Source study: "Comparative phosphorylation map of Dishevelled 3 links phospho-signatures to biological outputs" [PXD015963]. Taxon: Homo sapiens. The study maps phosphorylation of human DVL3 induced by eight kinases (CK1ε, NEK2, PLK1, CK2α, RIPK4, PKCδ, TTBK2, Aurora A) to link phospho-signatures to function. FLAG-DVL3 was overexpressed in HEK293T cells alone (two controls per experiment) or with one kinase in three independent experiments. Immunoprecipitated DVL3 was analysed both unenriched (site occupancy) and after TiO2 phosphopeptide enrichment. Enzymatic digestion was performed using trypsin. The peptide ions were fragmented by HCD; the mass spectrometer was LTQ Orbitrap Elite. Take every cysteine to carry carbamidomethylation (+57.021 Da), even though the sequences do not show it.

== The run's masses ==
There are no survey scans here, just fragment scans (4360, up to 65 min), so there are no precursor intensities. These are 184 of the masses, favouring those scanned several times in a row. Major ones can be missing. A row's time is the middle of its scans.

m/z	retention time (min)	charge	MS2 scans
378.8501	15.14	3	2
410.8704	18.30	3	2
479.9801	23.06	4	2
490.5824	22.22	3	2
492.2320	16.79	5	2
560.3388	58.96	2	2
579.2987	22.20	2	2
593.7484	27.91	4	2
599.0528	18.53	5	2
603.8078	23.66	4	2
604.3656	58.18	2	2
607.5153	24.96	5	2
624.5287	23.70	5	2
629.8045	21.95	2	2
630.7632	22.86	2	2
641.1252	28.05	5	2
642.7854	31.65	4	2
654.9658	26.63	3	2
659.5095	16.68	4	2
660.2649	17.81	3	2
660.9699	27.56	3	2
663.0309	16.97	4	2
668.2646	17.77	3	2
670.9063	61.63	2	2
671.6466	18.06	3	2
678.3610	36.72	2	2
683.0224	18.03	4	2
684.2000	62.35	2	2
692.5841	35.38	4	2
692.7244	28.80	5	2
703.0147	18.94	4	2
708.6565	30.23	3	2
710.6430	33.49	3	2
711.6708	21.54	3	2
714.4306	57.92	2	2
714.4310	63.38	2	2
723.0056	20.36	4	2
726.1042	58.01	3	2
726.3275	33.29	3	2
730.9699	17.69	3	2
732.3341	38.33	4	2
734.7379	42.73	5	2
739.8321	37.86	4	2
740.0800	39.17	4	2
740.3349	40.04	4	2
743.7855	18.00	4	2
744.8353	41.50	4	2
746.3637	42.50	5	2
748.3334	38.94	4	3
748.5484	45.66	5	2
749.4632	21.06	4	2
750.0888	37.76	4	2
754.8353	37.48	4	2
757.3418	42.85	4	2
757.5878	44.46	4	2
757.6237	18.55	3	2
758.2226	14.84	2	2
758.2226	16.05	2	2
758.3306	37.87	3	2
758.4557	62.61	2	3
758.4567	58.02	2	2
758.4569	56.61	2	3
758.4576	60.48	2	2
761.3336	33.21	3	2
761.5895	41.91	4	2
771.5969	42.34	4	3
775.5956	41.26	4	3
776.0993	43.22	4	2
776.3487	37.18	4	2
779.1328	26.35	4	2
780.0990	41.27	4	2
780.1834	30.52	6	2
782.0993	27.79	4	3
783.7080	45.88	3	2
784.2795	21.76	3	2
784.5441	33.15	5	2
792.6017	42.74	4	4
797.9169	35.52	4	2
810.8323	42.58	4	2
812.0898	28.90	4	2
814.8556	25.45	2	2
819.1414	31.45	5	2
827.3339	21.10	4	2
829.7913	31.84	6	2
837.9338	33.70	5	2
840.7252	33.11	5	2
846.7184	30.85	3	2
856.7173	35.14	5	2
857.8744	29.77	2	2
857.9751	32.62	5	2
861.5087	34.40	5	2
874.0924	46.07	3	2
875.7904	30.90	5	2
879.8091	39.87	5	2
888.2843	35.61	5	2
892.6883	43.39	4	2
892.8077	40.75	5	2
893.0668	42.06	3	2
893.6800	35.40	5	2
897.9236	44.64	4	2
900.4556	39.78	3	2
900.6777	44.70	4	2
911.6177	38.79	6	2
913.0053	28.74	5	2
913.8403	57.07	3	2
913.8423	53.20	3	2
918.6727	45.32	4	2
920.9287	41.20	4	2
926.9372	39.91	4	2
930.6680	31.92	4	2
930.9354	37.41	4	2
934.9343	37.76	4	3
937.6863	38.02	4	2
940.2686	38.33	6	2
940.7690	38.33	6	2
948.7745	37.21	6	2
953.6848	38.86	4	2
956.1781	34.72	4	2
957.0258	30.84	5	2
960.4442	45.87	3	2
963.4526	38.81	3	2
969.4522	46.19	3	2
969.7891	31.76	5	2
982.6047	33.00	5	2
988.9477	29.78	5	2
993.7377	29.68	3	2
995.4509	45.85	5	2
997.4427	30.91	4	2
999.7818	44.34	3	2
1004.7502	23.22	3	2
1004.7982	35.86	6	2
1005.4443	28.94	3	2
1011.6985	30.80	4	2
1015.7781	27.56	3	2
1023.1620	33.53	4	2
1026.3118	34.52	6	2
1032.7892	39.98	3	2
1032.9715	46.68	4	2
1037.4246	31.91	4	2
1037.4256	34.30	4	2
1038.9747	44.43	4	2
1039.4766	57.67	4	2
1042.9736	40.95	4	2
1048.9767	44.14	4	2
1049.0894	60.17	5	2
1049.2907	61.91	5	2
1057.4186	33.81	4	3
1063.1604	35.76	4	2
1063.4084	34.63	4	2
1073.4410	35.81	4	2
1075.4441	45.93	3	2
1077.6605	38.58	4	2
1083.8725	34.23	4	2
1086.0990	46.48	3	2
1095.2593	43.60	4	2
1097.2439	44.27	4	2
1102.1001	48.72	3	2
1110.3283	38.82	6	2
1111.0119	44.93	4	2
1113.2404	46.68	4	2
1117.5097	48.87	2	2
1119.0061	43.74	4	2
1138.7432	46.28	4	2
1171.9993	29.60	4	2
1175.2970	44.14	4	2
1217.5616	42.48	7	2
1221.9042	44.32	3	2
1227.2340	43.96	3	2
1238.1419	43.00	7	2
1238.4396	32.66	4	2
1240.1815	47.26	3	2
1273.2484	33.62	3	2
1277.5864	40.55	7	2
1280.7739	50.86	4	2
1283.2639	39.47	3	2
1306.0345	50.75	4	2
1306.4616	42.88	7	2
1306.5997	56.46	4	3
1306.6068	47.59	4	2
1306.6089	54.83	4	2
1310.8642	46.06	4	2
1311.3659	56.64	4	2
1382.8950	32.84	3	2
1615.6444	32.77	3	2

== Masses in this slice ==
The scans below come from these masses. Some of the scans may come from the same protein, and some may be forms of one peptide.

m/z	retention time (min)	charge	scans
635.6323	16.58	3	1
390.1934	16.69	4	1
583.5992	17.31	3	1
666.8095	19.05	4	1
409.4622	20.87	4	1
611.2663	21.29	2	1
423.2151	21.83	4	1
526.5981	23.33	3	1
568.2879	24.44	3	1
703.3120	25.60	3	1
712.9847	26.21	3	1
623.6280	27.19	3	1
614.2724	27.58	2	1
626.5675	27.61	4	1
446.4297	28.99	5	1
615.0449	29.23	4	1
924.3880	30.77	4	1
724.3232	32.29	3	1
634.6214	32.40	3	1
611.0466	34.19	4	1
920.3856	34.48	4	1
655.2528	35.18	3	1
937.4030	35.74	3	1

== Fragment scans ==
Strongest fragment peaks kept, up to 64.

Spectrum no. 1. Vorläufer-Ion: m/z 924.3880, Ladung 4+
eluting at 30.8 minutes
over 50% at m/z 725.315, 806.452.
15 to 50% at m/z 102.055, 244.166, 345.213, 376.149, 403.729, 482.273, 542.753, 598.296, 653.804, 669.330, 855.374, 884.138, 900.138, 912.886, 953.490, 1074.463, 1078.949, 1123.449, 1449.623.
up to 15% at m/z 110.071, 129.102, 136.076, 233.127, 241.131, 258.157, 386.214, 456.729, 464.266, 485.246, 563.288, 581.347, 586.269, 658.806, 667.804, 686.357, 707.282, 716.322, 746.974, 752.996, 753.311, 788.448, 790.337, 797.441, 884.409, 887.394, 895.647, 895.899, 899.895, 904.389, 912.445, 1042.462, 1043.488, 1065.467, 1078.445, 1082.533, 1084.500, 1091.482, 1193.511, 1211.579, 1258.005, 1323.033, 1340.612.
Labelled peaks: 102.055 -> imm. E, 110.071 -> imm. H, 129.102 -> y1-H2O+, 136.076 -> imm. Y, 233.127 -> y4-NH3++, 241.131 -> b2-NH3+, 244.166 -> y2+, 258.157 -> b2+, 345.213 -> y3+, 376.149 -> int. YDP, 386.214 -> b3+, 403.729 -> y7++, 456.729 -> b8++, 464.266 -> y4-H2O+, 482.273 -> y4+, 485.246 -> b9++, 542.753 -> b10++, 581.347 -> y5+, 586.269 -> b11++, 598.296 -> b5+, 658.806 -> b12-H2O++, 667.804 -> b12++, 669.330 -> b6+, 725.315 -> b13++, 788.448 -> y7-H2O+, 806.452 -> y7+, 855.374 -> b15++, 899.895 -> precursor-H3PO4++++, 900.138 -> precursor-H3PO4++++ iso1, 912.445 -> b8+, 912.886 -> b16++, 953.490 -> y8+, 1074.463 -> y18-H3PO4++, 1078.445 -> b19-H3PO4++, 1078.949 -> b19-H3PO4++ iso1, 1082.533 -> y9+, 1084.500 -> b10+, 1123.449 -> y18++, 1211.579 -> y10+, 1258.005 -> b22-H3PO4++, 1340.612 -> y11+, 1449.623 -> b13+
Proposed peptides:
#1 TRQPDAKDGDSYDPYDFS[Phospho]DTEEEM[Oxidation]PQVHTPK: fairly high
#2 TRQPDAKDGDSYDPYDFSDT[Phospho]EEEM[Oxidation]PQVHTPK: very low
Localization is not certain.

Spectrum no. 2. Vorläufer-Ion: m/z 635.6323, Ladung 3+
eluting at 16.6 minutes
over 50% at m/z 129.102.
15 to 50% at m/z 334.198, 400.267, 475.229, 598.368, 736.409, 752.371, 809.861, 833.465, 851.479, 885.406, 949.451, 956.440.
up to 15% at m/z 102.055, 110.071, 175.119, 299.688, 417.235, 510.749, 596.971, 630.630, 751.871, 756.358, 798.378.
Labelled peaks: 102.055 -> imm. E, 175.119 -> y1+, 299.688 -> y5++, 334.198 -> y6-H3PO4++, 400.267 -> y3+, 475.229 -> y8++, 510.749 -> y9++, 598.368 -> y5+, 756.358 -> b8+, 809.861 -> y15++, 851.479 -> y8-H3PO4+, 885.406 -> b9+, 949.451 -> y8+, 956.440 -> b10+
Proposed peptides:
#1 SAKPNNSGEAPSS[Phospho]PTPKR: fairly high
#2 SAKPNNSGEAPS[Phospho]SPTPKR: very low
Localization is not certain.

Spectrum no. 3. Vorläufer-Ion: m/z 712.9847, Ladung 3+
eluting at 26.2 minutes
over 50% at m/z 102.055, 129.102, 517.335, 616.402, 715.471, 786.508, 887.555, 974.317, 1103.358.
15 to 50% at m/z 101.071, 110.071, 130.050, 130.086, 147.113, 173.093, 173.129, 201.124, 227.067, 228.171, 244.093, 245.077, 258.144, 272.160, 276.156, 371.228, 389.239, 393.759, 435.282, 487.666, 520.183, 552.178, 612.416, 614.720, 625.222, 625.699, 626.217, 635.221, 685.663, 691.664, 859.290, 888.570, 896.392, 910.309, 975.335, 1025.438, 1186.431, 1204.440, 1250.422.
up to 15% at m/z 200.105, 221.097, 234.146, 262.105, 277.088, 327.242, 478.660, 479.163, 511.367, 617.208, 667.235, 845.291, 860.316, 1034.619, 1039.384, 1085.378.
Labelled peaks: 101.071 -> imm. Q, 102.055 -> a1+, 110.071 -> imm. H, 129.102 -> y1-H2O+, 130.050 -> b1+, 130.086 -> y1-NH3+, 147.113 -> y1+, 173.093 -> int. TA, 227.067 -> b2-H2O+, 228.171 -> int. VK, 244.093 -> int. DQ, 245.077 -> b2+, 258.144 -> y2-H2O+, 272.160 -> int. TAV, 276.156 -> y2+, 371.228 -> y3-H2O+, 389.239 -> y3+, 393.759 -> y7++, 478.660 -> b8-H2O++, 479.163 -> b8-H2O++ iso1, 487.666 -> b8++, 517.335 -> y4+, 552.178 -> b9++, 616.402 -> y5+, 625.222 -> b5+, 625.699 -> b10++, 715.471 -> y6+, 786.508 -> y7+, 859.290 -> b7+, 887.555 -> y8+, 974.317 -> b8+, 1103.358 -> b9+
Proposed peptides:
#1 [Acetyl]-SDQDHSM[Oxidation]DEM[Oxidation]TAVVKIEK: high

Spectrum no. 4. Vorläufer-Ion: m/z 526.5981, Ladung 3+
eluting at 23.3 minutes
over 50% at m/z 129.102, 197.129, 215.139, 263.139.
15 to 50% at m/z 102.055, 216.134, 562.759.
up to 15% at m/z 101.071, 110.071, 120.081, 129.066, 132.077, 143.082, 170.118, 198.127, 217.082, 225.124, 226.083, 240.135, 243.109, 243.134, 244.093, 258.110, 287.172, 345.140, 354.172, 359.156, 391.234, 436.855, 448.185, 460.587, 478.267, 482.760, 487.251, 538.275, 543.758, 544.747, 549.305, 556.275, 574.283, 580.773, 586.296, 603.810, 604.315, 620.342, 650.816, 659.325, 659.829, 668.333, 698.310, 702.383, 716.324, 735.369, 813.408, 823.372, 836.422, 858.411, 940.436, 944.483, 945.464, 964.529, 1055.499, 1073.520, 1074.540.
Labelled peaks: 101.071 -> imm. Q, 102.055 -> a1+, 120.081 -> imm. F, 143.082 -> int. AA, 215.139 -> a2+, 216.134 -> int. SK, 217.082 -> int. TD, 225.124 -> b2-H2O+, 226.083 -> int. EN-H2O, 243.109 -> int. NQ, 243.134 -> b2+, 244.093 -> int. EN, 258.110 -> int. DAA, 263.139 -> y2+, 287.172 -> int. ASK, 345.140 -> int. DAAS, 359.156 -> int. TDAA, 391.234 -> y3+, 478.267 -> y4+, 482.760 -> y9++, 538.275 -> y10-NH3++, 549.305 -> y5+, 603.810 -> y11++, 604.315 -> y11++ iso1, 620.342 -> y6+, 659.325 -> y12-H2O++, 659.829 -> y12-H2O++ iso1, 668.333 -> y12++, 735.369 -> y7+, 836.422 -> y8+, 940.436 -> b8-H2O+
Proposed peptides:
#1 EIENQKTDAASKPF: high

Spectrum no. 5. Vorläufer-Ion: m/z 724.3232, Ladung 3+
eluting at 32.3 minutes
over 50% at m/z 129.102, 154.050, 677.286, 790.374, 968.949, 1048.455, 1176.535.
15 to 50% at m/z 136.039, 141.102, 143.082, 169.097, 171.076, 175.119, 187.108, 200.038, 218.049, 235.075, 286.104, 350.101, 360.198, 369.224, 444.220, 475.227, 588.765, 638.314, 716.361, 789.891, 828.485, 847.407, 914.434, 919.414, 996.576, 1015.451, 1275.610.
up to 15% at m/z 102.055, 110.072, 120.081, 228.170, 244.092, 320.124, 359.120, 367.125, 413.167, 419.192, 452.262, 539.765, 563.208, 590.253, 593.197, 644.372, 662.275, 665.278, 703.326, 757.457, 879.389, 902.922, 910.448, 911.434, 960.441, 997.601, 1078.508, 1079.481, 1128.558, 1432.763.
Labelled peaks: 102.055 -> imm. E, 120.081 -> imm. F, 171.076 -> b2-CH4SO+, 175.119 -> y1+, 228.170 -> int. VK, 235.075 -> b2+, 244.092 -> int. DQ, 286.104 -> b3-CH4SO+, 320.124 -> int. DFG, 350.101 -> b3+, 359.120 -> int. DQD, 360.198 -> y3+, 419.192 -> int. DFGV, 475.227 -> y4+, 590.253 -> y5+, 638.314 -> y11++, 677.286 -> y6+, 716.361 -> y13++, 789.891 -> y14++, 790.374 -> y7+, 847.407 -> y15++, 902.922 -> y16-NH3++, 911.434 -> y16++, 919.414 -> y8+, 960.441 -> y17-NH3++, 968.949 -> y17++, 1048.455 -> y9+, 1275.610 -> y11+
Proposed peptides:
#1 SM[Oxidation]DQDFGVVKEEISDDNAR: high

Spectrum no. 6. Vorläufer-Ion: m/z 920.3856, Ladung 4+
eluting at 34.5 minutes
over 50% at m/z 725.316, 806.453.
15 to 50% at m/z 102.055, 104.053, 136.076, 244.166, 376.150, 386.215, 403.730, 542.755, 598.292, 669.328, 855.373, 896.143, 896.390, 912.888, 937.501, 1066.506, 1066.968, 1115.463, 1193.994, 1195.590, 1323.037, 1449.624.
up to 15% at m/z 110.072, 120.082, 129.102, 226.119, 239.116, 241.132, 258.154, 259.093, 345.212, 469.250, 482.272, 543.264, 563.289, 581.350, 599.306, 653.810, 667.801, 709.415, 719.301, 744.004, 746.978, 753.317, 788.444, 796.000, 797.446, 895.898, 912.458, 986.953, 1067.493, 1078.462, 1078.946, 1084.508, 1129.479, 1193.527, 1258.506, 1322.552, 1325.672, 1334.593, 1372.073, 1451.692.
Compared with scan 1, this peptide measures about 16.01 Da lighter. Recurring here: scan 1's b15++, b16++, y2+, y3+, y4+, y5+, y7+ and y7++. Shifted by that mass, divided by the ion's charge: scan 1's y8+ to 937.501, y10+ to 1195.590, y18++ to 1115.463.
Labelled peaks: 102.055 -> imm. E, 104.053 -> imm. M, 110.072 -> imm. H, 120.082 -> imm. F, 129.102 -> y1-H2O+, 136.076 -> imm. Y, 226.119 -> int. QP, 239.116 -> int. HT, 241.132 -> b2-NH3+, 244.166 -> y2+, 258.154 -> b2+, 259.093 -> int. EE, 345.212 -> y3+, 376.150 -> int. YDP, 386.215 -> b3+, 403.730 -> y7++, 469.250 -> y8++, 482.272 -> y4+, 542.755 -> b10++, 581.350 -> y5+, 598.292 -> b5+, 653.810 -> y11-H2O++, 667.801 -> b12++, 669.328 -> b6+, 725.316 -> b13++, 753.317 -> y12++, 788.444 -> y7-H2O+, 806.453 -> y7+, 855.373 -> b15++, 895.898 -> precursor-H3PO4++++, 896.143 -> precursor-H3PO4++++ iso1, 896.390 -> precursor-H3PO4++++ iso2, 912.458 -> b8+, 912.888 -> b16++, 937.501 -> y8+, 1066.506 -> b10-H2O+, 1067.493 -> b10-NH3+, 1078.462 -> b19-H2O++, 1078.946 -> b19-NH3++, 1084.508 -> b10+, 1115.463 -> y18++, 1195.590 -> y10+, 1322.552 -> b23-H3PO4++, 1334.593 -> b12+, 1449.624 -> b13+
Proposed peptides:
#1 TRQPDAKDGDSYDPYDFSDT[Phospho]EEEMPQVHTPK: medium
#2 TRQPDAKDGDSYDPYDFS[Phospho]DTEEEMPQVHTPK: very low
Localization is not certain.

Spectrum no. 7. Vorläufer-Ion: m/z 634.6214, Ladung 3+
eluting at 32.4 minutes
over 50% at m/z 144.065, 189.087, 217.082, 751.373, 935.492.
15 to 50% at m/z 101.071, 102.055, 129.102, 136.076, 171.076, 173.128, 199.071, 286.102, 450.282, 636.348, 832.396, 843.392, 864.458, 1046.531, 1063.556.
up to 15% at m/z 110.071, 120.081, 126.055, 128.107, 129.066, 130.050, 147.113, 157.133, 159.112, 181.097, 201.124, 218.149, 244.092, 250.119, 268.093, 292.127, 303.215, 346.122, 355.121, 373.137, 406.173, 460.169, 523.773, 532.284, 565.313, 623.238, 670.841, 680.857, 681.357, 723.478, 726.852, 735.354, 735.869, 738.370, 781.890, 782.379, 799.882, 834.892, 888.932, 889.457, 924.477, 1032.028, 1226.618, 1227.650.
Labelled peaks: 101.071 -> imm. Q, 102.055 -> imm. E, 120.081 -> imm. F, 129.102 -> y1-H2O+, 136.076 -> imm. Y, 147.113 -> y1+, 189.087 -> a2+, 199.071 -> b2-H2O+, 217.082 -> b2+, 244.092 -> int. EN, 286.102 -> b3-H2O+, 292.127 -> int. YQ, 303.215 -> y2+, 346.122 -> int. SEE, 373.137 -> int. EEN, 406.173 -> int. NYQ, 450.282 -> y3+, 460.169 -> int. SEEN, 523.773 -> y9-NH3++, 532.284 -> y9++, 565.313 -> y4+, 636.348 -> y5+, 670.841 -> y11++, 726.852 -> y12-NH3++, 735.354 -> y12++, 751.373 -> y6+, 799.882 -> y13++, 843.392 -> y14++, 864.458 -> y7+, 935.492 -> y8+, 1046.531 -> y9-NH3+, 1063.556 -> y9+, 1226.618 -> y10+
Proposed peptides:
#1 DTSEENYQALDADFRK: high

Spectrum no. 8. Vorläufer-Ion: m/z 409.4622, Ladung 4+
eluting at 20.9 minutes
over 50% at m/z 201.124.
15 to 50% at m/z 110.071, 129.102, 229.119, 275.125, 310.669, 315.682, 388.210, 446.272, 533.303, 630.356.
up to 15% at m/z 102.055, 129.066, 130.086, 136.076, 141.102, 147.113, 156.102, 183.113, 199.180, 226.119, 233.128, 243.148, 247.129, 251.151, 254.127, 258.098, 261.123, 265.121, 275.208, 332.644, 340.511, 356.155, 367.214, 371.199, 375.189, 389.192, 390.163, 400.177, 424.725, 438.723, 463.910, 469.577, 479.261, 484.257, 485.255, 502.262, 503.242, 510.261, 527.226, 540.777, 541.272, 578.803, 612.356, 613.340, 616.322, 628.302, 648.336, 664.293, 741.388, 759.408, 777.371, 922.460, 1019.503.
Labelled peaks: 102.055 -> imm. E, 110.071 -> imm. H, 129.102 -> y1-H2O+, 130.086 -> y1-NH3+, 136.076 -> imm. Y, 147.113 -> y1+, 201.124 -> a2+, 229.119 -> b2+, 233.128 -> int. PY-CO, 247.129 -> int. HH-CO, 251.151 -> int. LH, 261.123 -> int. PY, 275.125 -> int. HH, 275.208 -> y2+, 315.682 -> y6++, 340.511 -> y9+++, 356.155 -> int. PSGN, 371.199 -> y7-H2O++, 388.210 -> int. LHH, 390.163 -> int. PYE, 438.723 -> b7++, 446.272 -> y4+, 469.577 -> y12+++, 479.261 -> b4+, 503.242 -> b8++, 510.261 -> y9++, 527.226 -> int. HPYE, 533.303 -> y5+, 616.322 -> b5+, 630.356 -> y6+, 741.388 -> y7-H2O+, 759.408 -> y7+, 922.460 -> y8+
Proposed peptides:
#1 DLLHHPYEPSGNKK: high

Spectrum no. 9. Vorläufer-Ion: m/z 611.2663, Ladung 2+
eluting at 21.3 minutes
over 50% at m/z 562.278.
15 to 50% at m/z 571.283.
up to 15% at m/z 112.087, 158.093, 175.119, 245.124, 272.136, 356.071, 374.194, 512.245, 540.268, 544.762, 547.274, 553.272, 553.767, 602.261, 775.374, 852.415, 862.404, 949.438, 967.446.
Labelled peaks: 112.087 -> imm. R-NH3, 158.093 -> y1-NH3+, 175.119 -> y1+, 245.124 -> y2-NH3+, 272.136 -> b2+, 512.245 -> y4+, 562.278 -> precursor-H3PO4++, 602.261 -> precursor-H2O++, 775.374 -> b7-H3PO4+, 852.415 -> y8-H3PO4+, 862.404 -> b8-H3PO4+, 949.438 -> b9-H3PO4+, 967.446 -> y9-H3PO4+
Proposed peptides:
#1 RDS[Phospho]LGTYSSR: low
#2 RDSLGT[Phospho]YSSR: very low
Localization is not certain.

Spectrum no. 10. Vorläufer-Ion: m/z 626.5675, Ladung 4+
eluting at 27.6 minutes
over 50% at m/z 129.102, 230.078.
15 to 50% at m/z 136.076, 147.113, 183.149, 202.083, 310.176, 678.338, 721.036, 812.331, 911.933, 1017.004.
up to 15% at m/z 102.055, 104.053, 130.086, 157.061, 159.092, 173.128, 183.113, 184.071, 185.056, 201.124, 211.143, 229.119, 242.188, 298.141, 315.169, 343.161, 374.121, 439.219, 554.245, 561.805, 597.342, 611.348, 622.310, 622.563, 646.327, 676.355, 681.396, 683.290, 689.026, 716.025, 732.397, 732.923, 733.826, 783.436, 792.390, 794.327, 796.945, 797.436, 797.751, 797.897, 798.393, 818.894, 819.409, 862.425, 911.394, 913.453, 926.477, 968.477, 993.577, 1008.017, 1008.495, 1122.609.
Labelled peaks: 102.055 -> imm. E, 129.102 -> y1-H2O+, 130.086 -> y1-NH3+, 136.076 -> imm. Y, 147.113 -> y1+, 159.092 -> imm. W, 183.149 -> int. PI-CO, 201.124 -> int. DI-CO, 202.083 -> a2+, 211.143 -> int. PI, 229.119 -> int. DI, 230.078 -> b2+, 242.188 -> int. IK, 310.176 -> y2+, 315.169 -> a3+, 343.161 -> b3+, 374.121 -> int. EED, 439.219 -> y3+, 554.245 -> y4+, 622.310 -> precursor-NH3++++, 622.563 -> precursor-NH3++++ iso1, 678.338 -> y16+++, 681.396 -> b6+, 683.290 -> y5+, 721.036 -> y17+++, 794.327 -> y6-H2O+, 812.331 -> y6+, 818.894 -> y13++, 911.394 -> y7+, 911.933 -> y14++, 968.477 -> y15++, 1008.495 -> y16-NH3++, 1017.004 -> y16++
Proposed peptides:
#1 NDIKPIWQRPSKEVEEDEYK: high

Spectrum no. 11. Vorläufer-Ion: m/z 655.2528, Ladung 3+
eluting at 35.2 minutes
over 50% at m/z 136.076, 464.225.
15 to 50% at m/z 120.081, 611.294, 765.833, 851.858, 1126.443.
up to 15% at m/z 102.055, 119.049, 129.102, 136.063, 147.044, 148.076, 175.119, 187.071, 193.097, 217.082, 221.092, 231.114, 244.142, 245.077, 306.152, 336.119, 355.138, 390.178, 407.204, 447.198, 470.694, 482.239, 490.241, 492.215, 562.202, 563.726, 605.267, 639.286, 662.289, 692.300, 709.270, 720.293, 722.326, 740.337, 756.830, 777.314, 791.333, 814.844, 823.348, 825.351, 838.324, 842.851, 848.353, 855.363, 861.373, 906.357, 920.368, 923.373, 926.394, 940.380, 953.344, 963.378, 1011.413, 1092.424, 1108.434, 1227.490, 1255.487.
Labelled peaks: 102.055 -> imm. E, 120.081 -> imm. F, 136.076 -> imm. Y, 175.119 -> y1+, 187.071 -> int. AD, 193.097 -> a2+, 217.082 -> int. DE-CO, 221.092 -> b2+, 244.142 -> y2-H3PO4+, 245.077 -> int. DE, 306.152 -> y5-H3PO4++, 336.119 -> b3+, 355.138 -> y5++, 407.204 -> y3-H3PO4+, 464.225 -> y4-H3PO4+, 470.694 -> b8++, 490.241 -> int. DFRA, 562.202 -> y4+, 563.726 -> b10++, 611.294 -> y5-H3PO4+, 639.286 -> b5+, 692.300 -> y12-H3PO4++, 709.270 -> y5+, 740.337 -> y6-H3PO4+, 765.833 -> y13-H3PO4++, 823.348 -> y14-H3PO4++, 825.351 -> b7+, 851.858 -> y15-H3PO4++, 855.363 -> y7-H3PO4+, 926.394 -> y8-H3PO4+, 940.380 -> b8+, 953.344 -> y7+, 1011.413 -> b9+, 1108.434 -> b10-H2O+, 1126.443 -> b10+, 1227.490 -> y11-H3PO4+, 1255.487 -> b11+
Proposed peptides:
#1 YGDFRADDADEFGYS[Phospho]R: high

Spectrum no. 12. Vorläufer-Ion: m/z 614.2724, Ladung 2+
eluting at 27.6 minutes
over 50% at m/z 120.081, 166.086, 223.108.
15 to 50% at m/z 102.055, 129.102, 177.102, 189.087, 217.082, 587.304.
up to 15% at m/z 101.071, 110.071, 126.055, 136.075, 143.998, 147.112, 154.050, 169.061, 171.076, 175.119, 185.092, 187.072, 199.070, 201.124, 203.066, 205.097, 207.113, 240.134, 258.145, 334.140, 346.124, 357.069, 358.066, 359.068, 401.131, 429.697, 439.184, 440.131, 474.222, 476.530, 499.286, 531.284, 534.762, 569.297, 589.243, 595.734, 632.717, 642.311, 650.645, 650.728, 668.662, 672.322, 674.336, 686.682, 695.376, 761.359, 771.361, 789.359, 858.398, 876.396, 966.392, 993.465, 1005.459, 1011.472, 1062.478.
Labelled peaks: 102.055 -> imm. E, 120.081 -> imm. F, 166.086 -> y1+, 169.061 -> int. EG-H2O, 187.072 -> int. EG, 189.087 -> a2+, 199.070 -> b2-H2O+, 201.124 -> int. IS, 203.066 -> int. SD, 205.097 -> y2-H2O+, 217.082 -> b2+, 223.108 -> y2+, 240.134 -> int. EK-H2O, 258.145 -> int. EK, 334.140 -> y3-H2O+, 346.124 -> b3+, 429.697 -> b8-H2O++, 439.184 -> y4+, 474.222 -> b4+, 569.297 -> b5-H2O+, 587.304 -> b5+, 674.336 -> b6+, 789.359 -> b7+, 876.396 -> b8+, 1011.472 -> y9+
Proposed peptides:
#1 SEEKISDSEGF: high

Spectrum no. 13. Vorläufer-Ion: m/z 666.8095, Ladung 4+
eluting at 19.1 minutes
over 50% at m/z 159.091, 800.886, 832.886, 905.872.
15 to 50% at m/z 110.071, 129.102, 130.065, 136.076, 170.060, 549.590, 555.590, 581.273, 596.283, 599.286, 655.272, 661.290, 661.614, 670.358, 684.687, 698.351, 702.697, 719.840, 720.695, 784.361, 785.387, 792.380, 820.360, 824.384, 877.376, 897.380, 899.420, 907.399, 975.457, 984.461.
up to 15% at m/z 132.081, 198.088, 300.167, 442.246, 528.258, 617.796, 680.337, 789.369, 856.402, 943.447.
Labelled peaks: 300.167 -> b3+, 442.246 -> y4-H2O+, 555.590 -> y14+++, 581.273 -> b6-H2O+, 596.283 -> b16+++, 599.286 -> b6+, 670.358 -> a7+, 680.337 -> b7-H2O+, 698.351 -> b7+, 719.840 -> y12++, 784.361 -> y13++, 785.387 -> b8+, 800.886 -> y14-CH4SO++, 824.384 -> y14-NH3++, 832.886 -> y14++, 899.420 -> b9+
Proposed peptides:
#1 KGNPDSVSNTPEM[Oxidation]EQRETTSSTPR: fairly high

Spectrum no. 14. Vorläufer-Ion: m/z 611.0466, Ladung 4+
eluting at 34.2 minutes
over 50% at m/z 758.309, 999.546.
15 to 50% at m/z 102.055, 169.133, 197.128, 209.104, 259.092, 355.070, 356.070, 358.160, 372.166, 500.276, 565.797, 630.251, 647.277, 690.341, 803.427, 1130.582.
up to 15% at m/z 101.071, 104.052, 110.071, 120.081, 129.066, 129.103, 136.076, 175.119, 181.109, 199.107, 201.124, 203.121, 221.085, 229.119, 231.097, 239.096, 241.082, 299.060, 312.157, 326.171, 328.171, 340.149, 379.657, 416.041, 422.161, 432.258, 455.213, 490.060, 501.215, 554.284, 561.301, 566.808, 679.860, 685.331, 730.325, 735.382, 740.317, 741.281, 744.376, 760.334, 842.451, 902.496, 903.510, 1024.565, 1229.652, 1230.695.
Labelled peaks: 101.071 -> imm. Q, 102.055 -> imm. E, 104.052 -> imm. M, 110.071 -> imm. H, 136.076 -> imm. Y, 169.133 -> int. PV-CO, 175.119 -> y1+, 181.109 -> a2+, 197.128 -> int. PV, 201.124 -> int. VE-CO, 209.104 -> b2+, 229.119 -> int. VE, 231.097 -> int. EE-CO, 241.082 -> int. EE-H2O, 259.092 -> int. EE, 326.171 -> int. PVE, 328.171 -> int. VMP, 340.149 -> int. VEE-H2O, 358.160 -> int. VEE, 372.166 -> b3+, 379.657 -> b6++, 432.258 -> y3+, 455.213 -> int. PVEE, 500.276 -> y8++, 501.215 -> b4+, 554.284 -> int. PVEEV, 561.301 -> y4+, 565.797 -> y9++, 630.251 -> b5+, 679.860 -> y11++, 690.341 -> y5+, 741.281 -> b6-NH3+, 744.376 -> y12++, 758.309 -> b6+, 803.427 -> y6+, 902.496 -> y7+, 999.546 -> y8+, 1130.582 -> y9+, 1229.652 -> y10+
Proposed peptides:
#1 AHYEEQPVEEVMPVLEEKER: high

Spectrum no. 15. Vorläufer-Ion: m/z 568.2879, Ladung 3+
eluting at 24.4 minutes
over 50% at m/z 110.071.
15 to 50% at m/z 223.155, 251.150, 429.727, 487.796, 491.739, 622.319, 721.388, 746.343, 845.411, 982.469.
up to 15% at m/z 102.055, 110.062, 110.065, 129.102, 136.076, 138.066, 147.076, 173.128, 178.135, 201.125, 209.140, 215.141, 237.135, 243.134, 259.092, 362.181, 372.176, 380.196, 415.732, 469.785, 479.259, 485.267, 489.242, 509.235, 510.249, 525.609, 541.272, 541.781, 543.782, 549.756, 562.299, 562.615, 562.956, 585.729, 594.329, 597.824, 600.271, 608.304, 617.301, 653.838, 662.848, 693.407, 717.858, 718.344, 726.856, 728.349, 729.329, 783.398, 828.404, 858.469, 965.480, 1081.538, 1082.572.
Labelled peaks: 102.055 -> imm. E, 110.071 -> imm. H, 147.076 -> y1+, 209.140 -> int. VH-CO, 215.141 -> int. LE-CO, 223.155 -> a2+, 237.135 -> int. VH, 243.134 -> int. LE, 251.150 -> b2+, 259.092 -> y2-NH3+, 362.181 -> b3-H2O+, 372.176 -> int. LEE, 380.196 -> b3+, 429.727 -> b7++, 479.259 -> b8++, 489.242 -> y4+, 491.739 -> y8++, 509.235 -> b4+, 541.272 -> y9++, 543.782 -> b9++, 562.615 -> precursor-NH3+++, 594.329 -> a5+, 600.271 -> y5-NH3+, 617.301 -> y5+, 622.319 -> b5+, 717.858 -> y12-H2O++, 718.344 -> y12-NH3++, 721.388 -> b6+, 726.856 -> y12++, 746.343 -> y6+, 783.398 -> y13++, 845.411 -> y7+, 982.469 -> y8+, 1081.538 -> y9+
Proposed peptides:
#1 HLEEIVHVEQGREQ: high

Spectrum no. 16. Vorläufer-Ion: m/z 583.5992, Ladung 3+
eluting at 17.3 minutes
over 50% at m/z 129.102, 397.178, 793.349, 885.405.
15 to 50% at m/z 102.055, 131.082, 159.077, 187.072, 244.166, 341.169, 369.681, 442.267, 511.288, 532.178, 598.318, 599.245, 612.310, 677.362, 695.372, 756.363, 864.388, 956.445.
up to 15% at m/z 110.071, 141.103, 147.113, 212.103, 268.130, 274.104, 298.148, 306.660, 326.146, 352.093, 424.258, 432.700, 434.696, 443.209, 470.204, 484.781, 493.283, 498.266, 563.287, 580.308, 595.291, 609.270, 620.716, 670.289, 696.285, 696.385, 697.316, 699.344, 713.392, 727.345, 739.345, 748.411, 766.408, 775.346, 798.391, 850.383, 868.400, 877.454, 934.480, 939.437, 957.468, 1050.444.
Against scan 2, this peptide measures about 156.10 Da lighter. The peaks in common include that scan's b8+, b9+ and b10+. Shifted by that mass, divided by the ion's charge: scan 2's y3+ to 244.166 (y2+ here), y5+ to 442.267 (y4+ here), y8+ to 793.349 (y7+ here), y8++ to 397.178 (y7++ here), y9++ to 432.700 (y8++ here).
Labelled peaks: 102.055 -> imm. E, 129.102 -> y1-H2O+, 131.082 -> a2+, 147.113 -> y1+, 159.077 -> b2+, 187.072 -> int. GE, 212.103 -> int. PN, 244.166 -> y2+, 274.104 -> int. SGE, 298.148 -> b6-NH3++, 306.660 -> b6++, 326.146 -> int. PNN, 341.169 -> b7-H2O++, 352.093 -> int. PSS[Phospho], 369.681 -> b8-H2O++, 397.178 -> y7++, 424.258 -> y4-H2O+, 432.700 -> y8++, 434.696 -> b9-NH3++, 442.267 -> y4+, 443.209 -> b9++, 498.266 -> b5+, 511.288 -> y5-H3PO4+, 598.318 -> y6-H3PO4+, 599.245 -> int. PNNSGE, 609.270 -> y5+, 612.310 -> b6+, 695.372 -> y7-H3PO4+, 699.344 -> b7+, 739.345 -> b8-NH3+, 756.363 -> b8+, 766.408 -> y8-H3PO4+, 775.346 -> y7-H2O+, 793.349 -> y7+, 864.388 -> y8+, 885.405 -> b9+, 956.445 -> b10+, 1050.444 -> y10+
Proposed peptides:
#1 SAKPNNSGEAPSS[Phospho]PTPK: fairly high
#2 SAKPNNSGEAPSSPT[Phospho]PK: very low
Localization is not certain.

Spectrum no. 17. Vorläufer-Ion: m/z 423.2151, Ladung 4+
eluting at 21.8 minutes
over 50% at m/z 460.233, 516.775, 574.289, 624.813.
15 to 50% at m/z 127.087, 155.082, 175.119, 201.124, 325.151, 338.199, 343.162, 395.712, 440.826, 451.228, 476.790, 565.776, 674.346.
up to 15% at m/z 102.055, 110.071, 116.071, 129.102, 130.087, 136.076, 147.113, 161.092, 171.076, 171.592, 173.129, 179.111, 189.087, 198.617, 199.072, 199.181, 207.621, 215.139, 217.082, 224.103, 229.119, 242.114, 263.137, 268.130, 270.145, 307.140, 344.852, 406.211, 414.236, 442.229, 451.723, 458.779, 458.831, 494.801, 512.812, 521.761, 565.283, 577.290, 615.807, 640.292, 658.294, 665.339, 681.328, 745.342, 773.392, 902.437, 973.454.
Labelled peaks: 102.055 -> imm. E, 127.087 -> a2+, 155.082 -> b2+, 161.092 -> int. ST-CO, 171.076 -> int. ST-H2O, 173.129 -> int. TV-CO, 175.119 -> y1+, 189.087 -> int. ST, 199.072 -> int. TD-H2O, 201.124 -> int. TV, 217.082 -> int. TD, 224.103 -> b3-H2O+, 229.119 -> int. DL, 242.114 -> b3+, 325.151 -> b4-H2O+, 338.199 -> y5++, 343.162 -> b4+, 344.852 -> y8+++, 395.712 -> y6++, 414.236 -> a5+, 442.229 -> b5+, 451.228 -> y7-H2O++, 451.723 -> y7-NH3++, 460.233 -> y7++, 516.775 -> y8++, 565.283 -> y9-H2O++, 565.776 -> y9-NH3++, 574.289 -> y9++, 615.807 -> y10-H2O++, 624.813 -> y10++, 640.292 -> b7-H2O+, 665.339 -> y11-H2O++, 674.346 -> y11++, 773.392 -> y6-NH3+, 902.437 -> y7-NH3+
Proposed peptides:
#1 GPSTVTDLEDTKRDR: high

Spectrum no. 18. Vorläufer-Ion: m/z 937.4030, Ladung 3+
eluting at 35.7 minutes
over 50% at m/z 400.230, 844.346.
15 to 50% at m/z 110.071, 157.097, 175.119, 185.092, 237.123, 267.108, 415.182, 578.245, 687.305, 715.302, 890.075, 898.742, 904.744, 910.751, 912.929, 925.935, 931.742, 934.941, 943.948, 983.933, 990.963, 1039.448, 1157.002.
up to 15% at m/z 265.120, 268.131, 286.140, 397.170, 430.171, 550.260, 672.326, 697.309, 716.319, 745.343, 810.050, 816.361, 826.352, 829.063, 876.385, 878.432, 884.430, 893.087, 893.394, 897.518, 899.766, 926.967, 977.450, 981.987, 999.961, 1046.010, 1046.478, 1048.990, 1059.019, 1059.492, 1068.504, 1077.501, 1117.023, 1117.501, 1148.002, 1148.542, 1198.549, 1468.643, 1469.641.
Labelled peaks: 110.071 -> imm. H, 157.097 -> a2+, 175.119 -> y1+, 185.092 -> b2+, 267.108 -> int. HE, 268.131 -> b3-H2O+, 286.140 -> b3+, 397.170 -> b4-H2O+, 400.230 -> y3+, 415.182 -> b4+, 430.171 -> int. EYH, 578.245 -> b5+, 687.305 -> a6+, 715.302 -> b6+, 844.346 -> b7+, 904.744 -> precursor-H3PO4+++, 934.941 -> y15-H3PO4++, 983.933 -> y15++, 1039.448 -> y16-H2O++, 1157.002 -> b19-H3PO4++, 1468.643 -> b13-NH3+, 1469.641 -> b13-NH3+ iso1
Proposed peptides:
#1 SPTEYHEPVYANPFY[Phospho]RPTT[Phospho]PQR: very low
#2 SPTEYHEPVY[Phospho]ANPFYRPTT[Phospho]PQR: very low
#3 SPTEYHEPVYANPFYRPT[Phospho]T[Phospho]PQR: very low
Localization is not certain.

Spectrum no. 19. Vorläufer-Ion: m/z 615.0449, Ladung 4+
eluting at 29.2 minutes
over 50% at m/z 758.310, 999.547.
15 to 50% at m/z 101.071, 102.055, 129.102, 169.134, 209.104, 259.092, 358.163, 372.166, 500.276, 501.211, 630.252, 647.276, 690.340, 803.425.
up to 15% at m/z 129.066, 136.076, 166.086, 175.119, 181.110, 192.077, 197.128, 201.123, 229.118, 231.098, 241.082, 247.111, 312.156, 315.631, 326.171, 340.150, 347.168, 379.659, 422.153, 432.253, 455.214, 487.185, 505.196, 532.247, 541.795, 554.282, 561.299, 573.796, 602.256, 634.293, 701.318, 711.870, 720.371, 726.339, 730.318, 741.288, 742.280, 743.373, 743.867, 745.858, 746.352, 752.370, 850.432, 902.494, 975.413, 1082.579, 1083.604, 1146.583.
Compared with scan 14, the neutral mass is about 15.99 Da heavier. The peaks in common include that scan's y1+, y3+, y4+, y5+, y6+, y7+, y8+ and y8++. Shifted by that mass, divided by the ion's charge: that scan's y9+ to 1146.583, y9++ to 573.796, y12++ to 752.370.
Labelled peaks: 101.071 -> imm. Q, 102.055 -> imm. E, 136.076 -> imm. Y, 169.134 -> int. PV-CO, 175.119 -> y1+, 181.110 -> a2+, 197.128 -> int. PV, 201.123 -> int. VE-CO, 209.104 -> b2+, 229.118 -> int. VE, 231.098 -> int. EE-CO, 241.082 -> int. EE-H2O, 247.111 -> int. VM[Oxidation], 259.092 -> int. EE, 315.631 -> b5++, 326.171 -> int. PVE, 340.150 -> int. VEE-H2O, 358.163 -> int. VEE, 372.166 -> b3+, 379.659 -> b6++, 422.153 -> int. YEE, 432.253 -> y3+, 455.214 -> int. PVEE, 500.276 -> y8++, 501.211 -> b4+, 505.196 -> int. EEVM[Oxidation], 541.795 -> y9-CH4SO++, 554.282 -> int. PVEEV, 561.299 -> y4+, 573.796 -> y9++, 602.256 -> a5+, 630.252 -> b5+, 690.340 -> y5+, 701.318 -> int. PVEEVM[Oxidation], 720.371 -> y12-CH4SO++, 730.318 -> a6+, 741.288 -> b6-NH3+, 743.373 -> y12-H2O++, 752.370 -> y12++, 758.310 -> b6+, 803.425 -> y6+, 850.432 -> y14++, 902.494 -> y7+, 999.547 -> y8+, 1082.579 -> y9-CH4SO+, 1146.583 -> y9+
Proposed peptides:
#1 AHYEEQPVEEVM[Oxidation]PVLEEKER: high

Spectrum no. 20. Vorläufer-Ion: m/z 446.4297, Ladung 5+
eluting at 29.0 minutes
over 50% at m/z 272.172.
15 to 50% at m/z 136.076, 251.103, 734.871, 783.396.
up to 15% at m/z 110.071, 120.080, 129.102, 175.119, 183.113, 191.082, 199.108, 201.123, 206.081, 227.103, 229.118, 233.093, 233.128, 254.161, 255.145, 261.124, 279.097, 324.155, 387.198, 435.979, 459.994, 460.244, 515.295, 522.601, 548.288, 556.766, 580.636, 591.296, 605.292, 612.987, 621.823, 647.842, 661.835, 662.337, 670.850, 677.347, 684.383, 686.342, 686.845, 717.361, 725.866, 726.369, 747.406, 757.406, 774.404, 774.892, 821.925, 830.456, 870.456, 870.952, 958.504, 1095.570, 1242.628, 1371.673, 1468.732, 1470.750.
Labelled peaks: 110.071 -> imm. H, 120.080 -> imm. F, 136.076 -> imm. Y, 175.119 -> y1+, 199.108 -> int. PE-CO, 201.123 -> a2+, 227.103 -> int. PE, 229.118 -> b2+, 233.128 -> int. YP-CO, 251.103 -> int. DY-CO, 254.161 -> y2-H2O+, 255.145 -> y2-NH3+, 261.124 -> int. YP, 272.172 -> y2+, 279.097 -> int. DY, 324.155 -> int. PPE, 387.198 -> y3+, 515.295 -> y4+, 548.288 -> y13+++, 580.636 -> y14+++, 612.987 -> y15+++, 757.406 -> y12++, 774.404 -> y6-NH3+, 821.925 -> y13++, 830.456 -> y7-H2O+, 870.456 -> y14++, 870.952 -> y14++ iso1
Proposed peptides:
#1 IDYPPEFHQRPGYLKDPR: high

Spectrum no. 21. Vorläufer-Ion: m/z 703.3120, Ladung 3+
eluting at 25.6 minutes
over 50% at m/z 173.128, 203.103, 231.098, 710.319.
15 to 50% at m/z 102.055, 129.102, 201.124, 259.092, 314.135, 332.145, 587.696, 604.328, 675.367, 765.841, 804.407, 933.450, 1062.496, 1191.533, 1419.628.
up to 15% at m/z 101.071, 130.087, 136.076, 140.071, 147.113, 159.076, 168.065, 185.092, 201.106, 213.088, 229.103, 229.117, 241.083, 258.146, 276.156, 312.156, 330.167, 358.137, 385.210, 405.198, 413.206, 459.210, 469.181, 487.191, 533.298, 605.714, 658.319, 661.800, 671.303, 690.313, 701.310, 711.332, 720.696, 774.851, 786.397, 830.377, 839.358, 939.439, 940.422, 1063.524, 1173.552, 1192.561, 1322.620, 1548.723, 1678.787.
Labelled peaks: 102.055 -> imm. E, 129.102 -> y1-H2O+, 130.087 -> y1-NH3+, 147.113 -> y1+, 173.128 -> int. TV-CO, 201.124 -> int. TV, 203.103 -> y3++, 213.088 -> b2-H2O+, 229.117 -> int. VE, 231.098 -> b2+, 241.083 -> int. EE-H2O, 258.146 -> y2-H2O+, 259.092 -> int. EE, 276.156 -> y2+, 312.156 -> int. ETV-H2O, 314.135 -> b3-H2O+, 330.167 -> int. ETV, 332.145 -> b3+, 405.198 -> y3+, 413.206 -> b4-H2O+, 459.210 -> int. ETVE, 533.298 -> y4+, 604.328 -> y5+, 661.800 -> y11++, 675.367 -> y6+, 701.310 -> y12-H2O++, 710.319 -> y12++, 765.841 -> y13-H2O++, 774.851 -> y13++, 786.397 -> y7-H2O+, 804.407 -> y7+, 839.358 -> y14++, 933.450 -> y8+, 1062.496 -> y9+, 1191.533 -> y10+, 1419.628 -> y12+
Proposed peptides:
#1 TETVEEPMEEEEAAKEEK: high

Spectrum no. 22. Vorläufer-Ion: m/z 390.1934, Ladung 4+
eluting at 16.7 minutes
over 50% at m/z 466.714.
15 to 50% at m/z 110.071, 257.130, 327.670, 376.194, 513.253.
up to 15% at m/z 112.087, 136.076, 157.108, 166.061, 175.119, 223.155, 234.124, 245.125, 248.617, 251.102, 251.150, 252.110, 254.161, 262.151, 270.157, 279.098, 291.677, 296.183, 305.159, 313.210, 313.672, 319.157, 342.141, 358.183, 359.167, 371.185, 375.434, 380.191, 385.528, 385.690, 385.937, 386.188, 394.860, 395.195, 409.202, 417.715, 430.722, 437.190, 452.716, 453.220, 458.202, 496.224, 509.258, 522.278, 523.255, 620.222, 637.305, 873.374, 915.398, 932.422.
Labelled peaks: 110.071 -> imm. H, 112.087 -> imm. R-NH3, 136.076 -> imm. Y, 157.108 -> b2++, 175.119 -> y1+, 223.155 -> int. IH-CO, 245.125 -> y2-NH3+, 248.617 -> y4-NH3++, 251.102 -> int. DY-CO, 251.150 -> int. IH, 252.110 -> int. HN, 254.161 -> int. RP, 257.130 -> y4++, 262.151 -> y2+, 270.157 -> b4++, 279.098 -> int. DY, 296.183 -> b2-NH3+, 305.159 -> y5-NH3++, 313.210 -> b2+, 313.672 -> y5++, 319.157 -> b5-NH3++, 327.670 -> b5++, 358.183 -> y3-H2O+, 359.167 -> y3-NH3+, 371.185 -> y6++, 376.194 -> y3+, 385.690 -> precursor-H2O++++, 385.937 -> precursor-NH3++++, 386.188 -> precursor-NH3++++ iso1, 394.860 -> b9+++, 409.202 -> b6++, 452.716 -> y7++, 453.220 -> y7++ iso1, 458.202 -> b7-NH3++, 466.714 -> b7++, 496.224 -> y4-NH3+, 513.253 -> y4+, 522.278 -> b4-NH3+, 523.255 -> b8++, 620.222 -> int. PEDYD, 637.305 -> b5-NH3+, 915.398 -> b7-NH3+, 932.422 -> b7+
Proposed peptides:
#1 RRPEDYDIHNSR: high

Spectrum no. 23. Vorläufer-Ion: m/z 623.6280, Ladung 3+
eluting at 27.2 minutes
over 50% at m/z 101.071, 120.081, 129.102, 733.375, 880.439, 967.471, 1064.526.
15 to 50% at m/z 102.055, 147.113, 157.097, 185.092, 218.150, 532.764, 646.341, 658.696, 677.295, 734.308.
Labelled peaks: 101.071 -> a1+, 102.055 -> imm. E, 120.081 -> imm. F, 129.102 -> y1-H2O+, 147.113 -> y1+, 157.097 -> int. PS-CO, 185.092 -> int. PS, 218.150 -> y2+, 532.764 -> y10++, 646.341 -> y6+, 677.295 -> b6+, 733.375 -> y7+, 880.439 -> y8+, 967.471 -> y9+, 1064.526 -> y10+
Proposed peptides:
#1 QM[Oxidation]SKDAQPSFSAEDIAK: high

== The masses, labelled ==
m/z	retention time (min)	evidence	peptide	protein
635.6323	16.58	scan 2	SAKPNNSGEAPSS[Phospho]PTPKR (site uncertain)	LIG3
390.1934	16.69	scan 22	RRPEDYDIHNSR	YTHDC1
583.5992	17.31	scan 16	SAKPNNSGEAPSS[Phospho]PTPK (site uncertain)	LIG3
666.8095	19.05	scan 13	KGNPDSVSNTPEM[Oxidation]EQRETTSSTPR	NVL
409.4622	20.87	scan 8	DLLHHPYEPSGNKK	CDC5L
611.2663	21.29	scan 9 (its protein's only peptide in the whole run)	RDS[Phospho]LGTYSSR (site uncertain)	TNKS1BP1 (rests on one peptide)
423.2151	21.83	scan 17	GPSTVTDLEDTKRDR	AP2A2
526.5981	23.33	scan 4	EIENQKTDAASKPF	PPIG
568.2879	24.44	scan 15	HLEEIVHVEQGREQ	AMPD2
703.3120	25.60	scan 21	TETVEEPMEEEEAAKEEK	HSP90B1
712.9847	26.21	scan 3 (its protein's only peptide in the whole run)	[Acetyl]-SDQDHSM[Oxidation]DEM[Oxidation]TAVVKIEK	SP1 (rests on one peptide)
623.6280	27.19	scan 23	QM[Oxidation]SKDAQPSFSAEDIAK	MCM3
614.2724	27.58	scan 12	SEEKISDSEGF	SFPQ
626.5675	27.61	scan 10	NDIKPIWQRPSKEVEEDEYK	HSP90B1
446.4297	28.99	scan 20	IDYPPEFHQRPGYLKDPR	YTHDC1
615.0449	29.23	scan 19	AHYEEQPVEEVM[Oxidation]PVLEEKER	SND1
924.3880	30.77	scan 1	TRQPDAKDGDSYDPYDFS[Phospho]DTEEEM[Oxidation]PQVHTPK (site uncertain)	MCM3
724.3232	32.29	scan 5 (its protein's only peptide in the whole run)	SM[Oxidation]DQDFGVVKEEISDDNAR	DVL2 (rests on one peptide)
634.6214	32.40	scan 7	DTSEENYQALDADFRK	CDC5L
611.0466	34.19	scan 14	AHYEEQPVEEVMPVLEEKER	SND1
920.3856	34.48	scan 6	TRQPDAKDGDSYDPYDFSDT[Phospho]EEEMPQVHTPK (site uncertain)	MCM3
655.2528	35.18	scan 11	YGDFRADDADEFGYS[Phospho]R	SND1
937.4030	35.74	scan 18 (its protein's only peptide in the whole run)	SPTEYHEPVYANPFY[Phospho]RPTT[Phospho]PQR (only a guess)	PALMD, if the peptide is right (rests on one peptide)

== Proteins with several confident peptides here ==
- Scans 1, 6 and 23: 2 peptides of DNA replication licensing factor MCM3 (MCM3, P25205). These scans cover residues 267-283 and 694-724 of its 808 residues.
- Scans 2 and 16: 2 peptides of DNA ligase 3 (LIG3, P49916). These scans cover residues 230-247 of its 1009 residues.
- Scans 7 and 8: 2 peptides of Cell division cycle 5-like protein (CDC5L, Q99459). These scans cover residues 226-241 and 586-599 of its 802 residues.
- Scans 10 and 21: 2 peptides of Endoplasmin (HSP90B1, P14625). These scans cover residues 286-303 and 337-356 of its 803 residues.
- Scans 11, 14 and 19: 2 peptides of Staphylococcal nuclease domain-containing protein 1 (SND1, Q7KZF4). These scans cover residues 659-678 and 895-910 of its 910 residues.
- Scans 20 and 22: 2 peptides of YTH domain-containing protein 1 (YTHDC1, Q96MU7). These scans cover residues 535-546 and 551-568 of its 727 residues.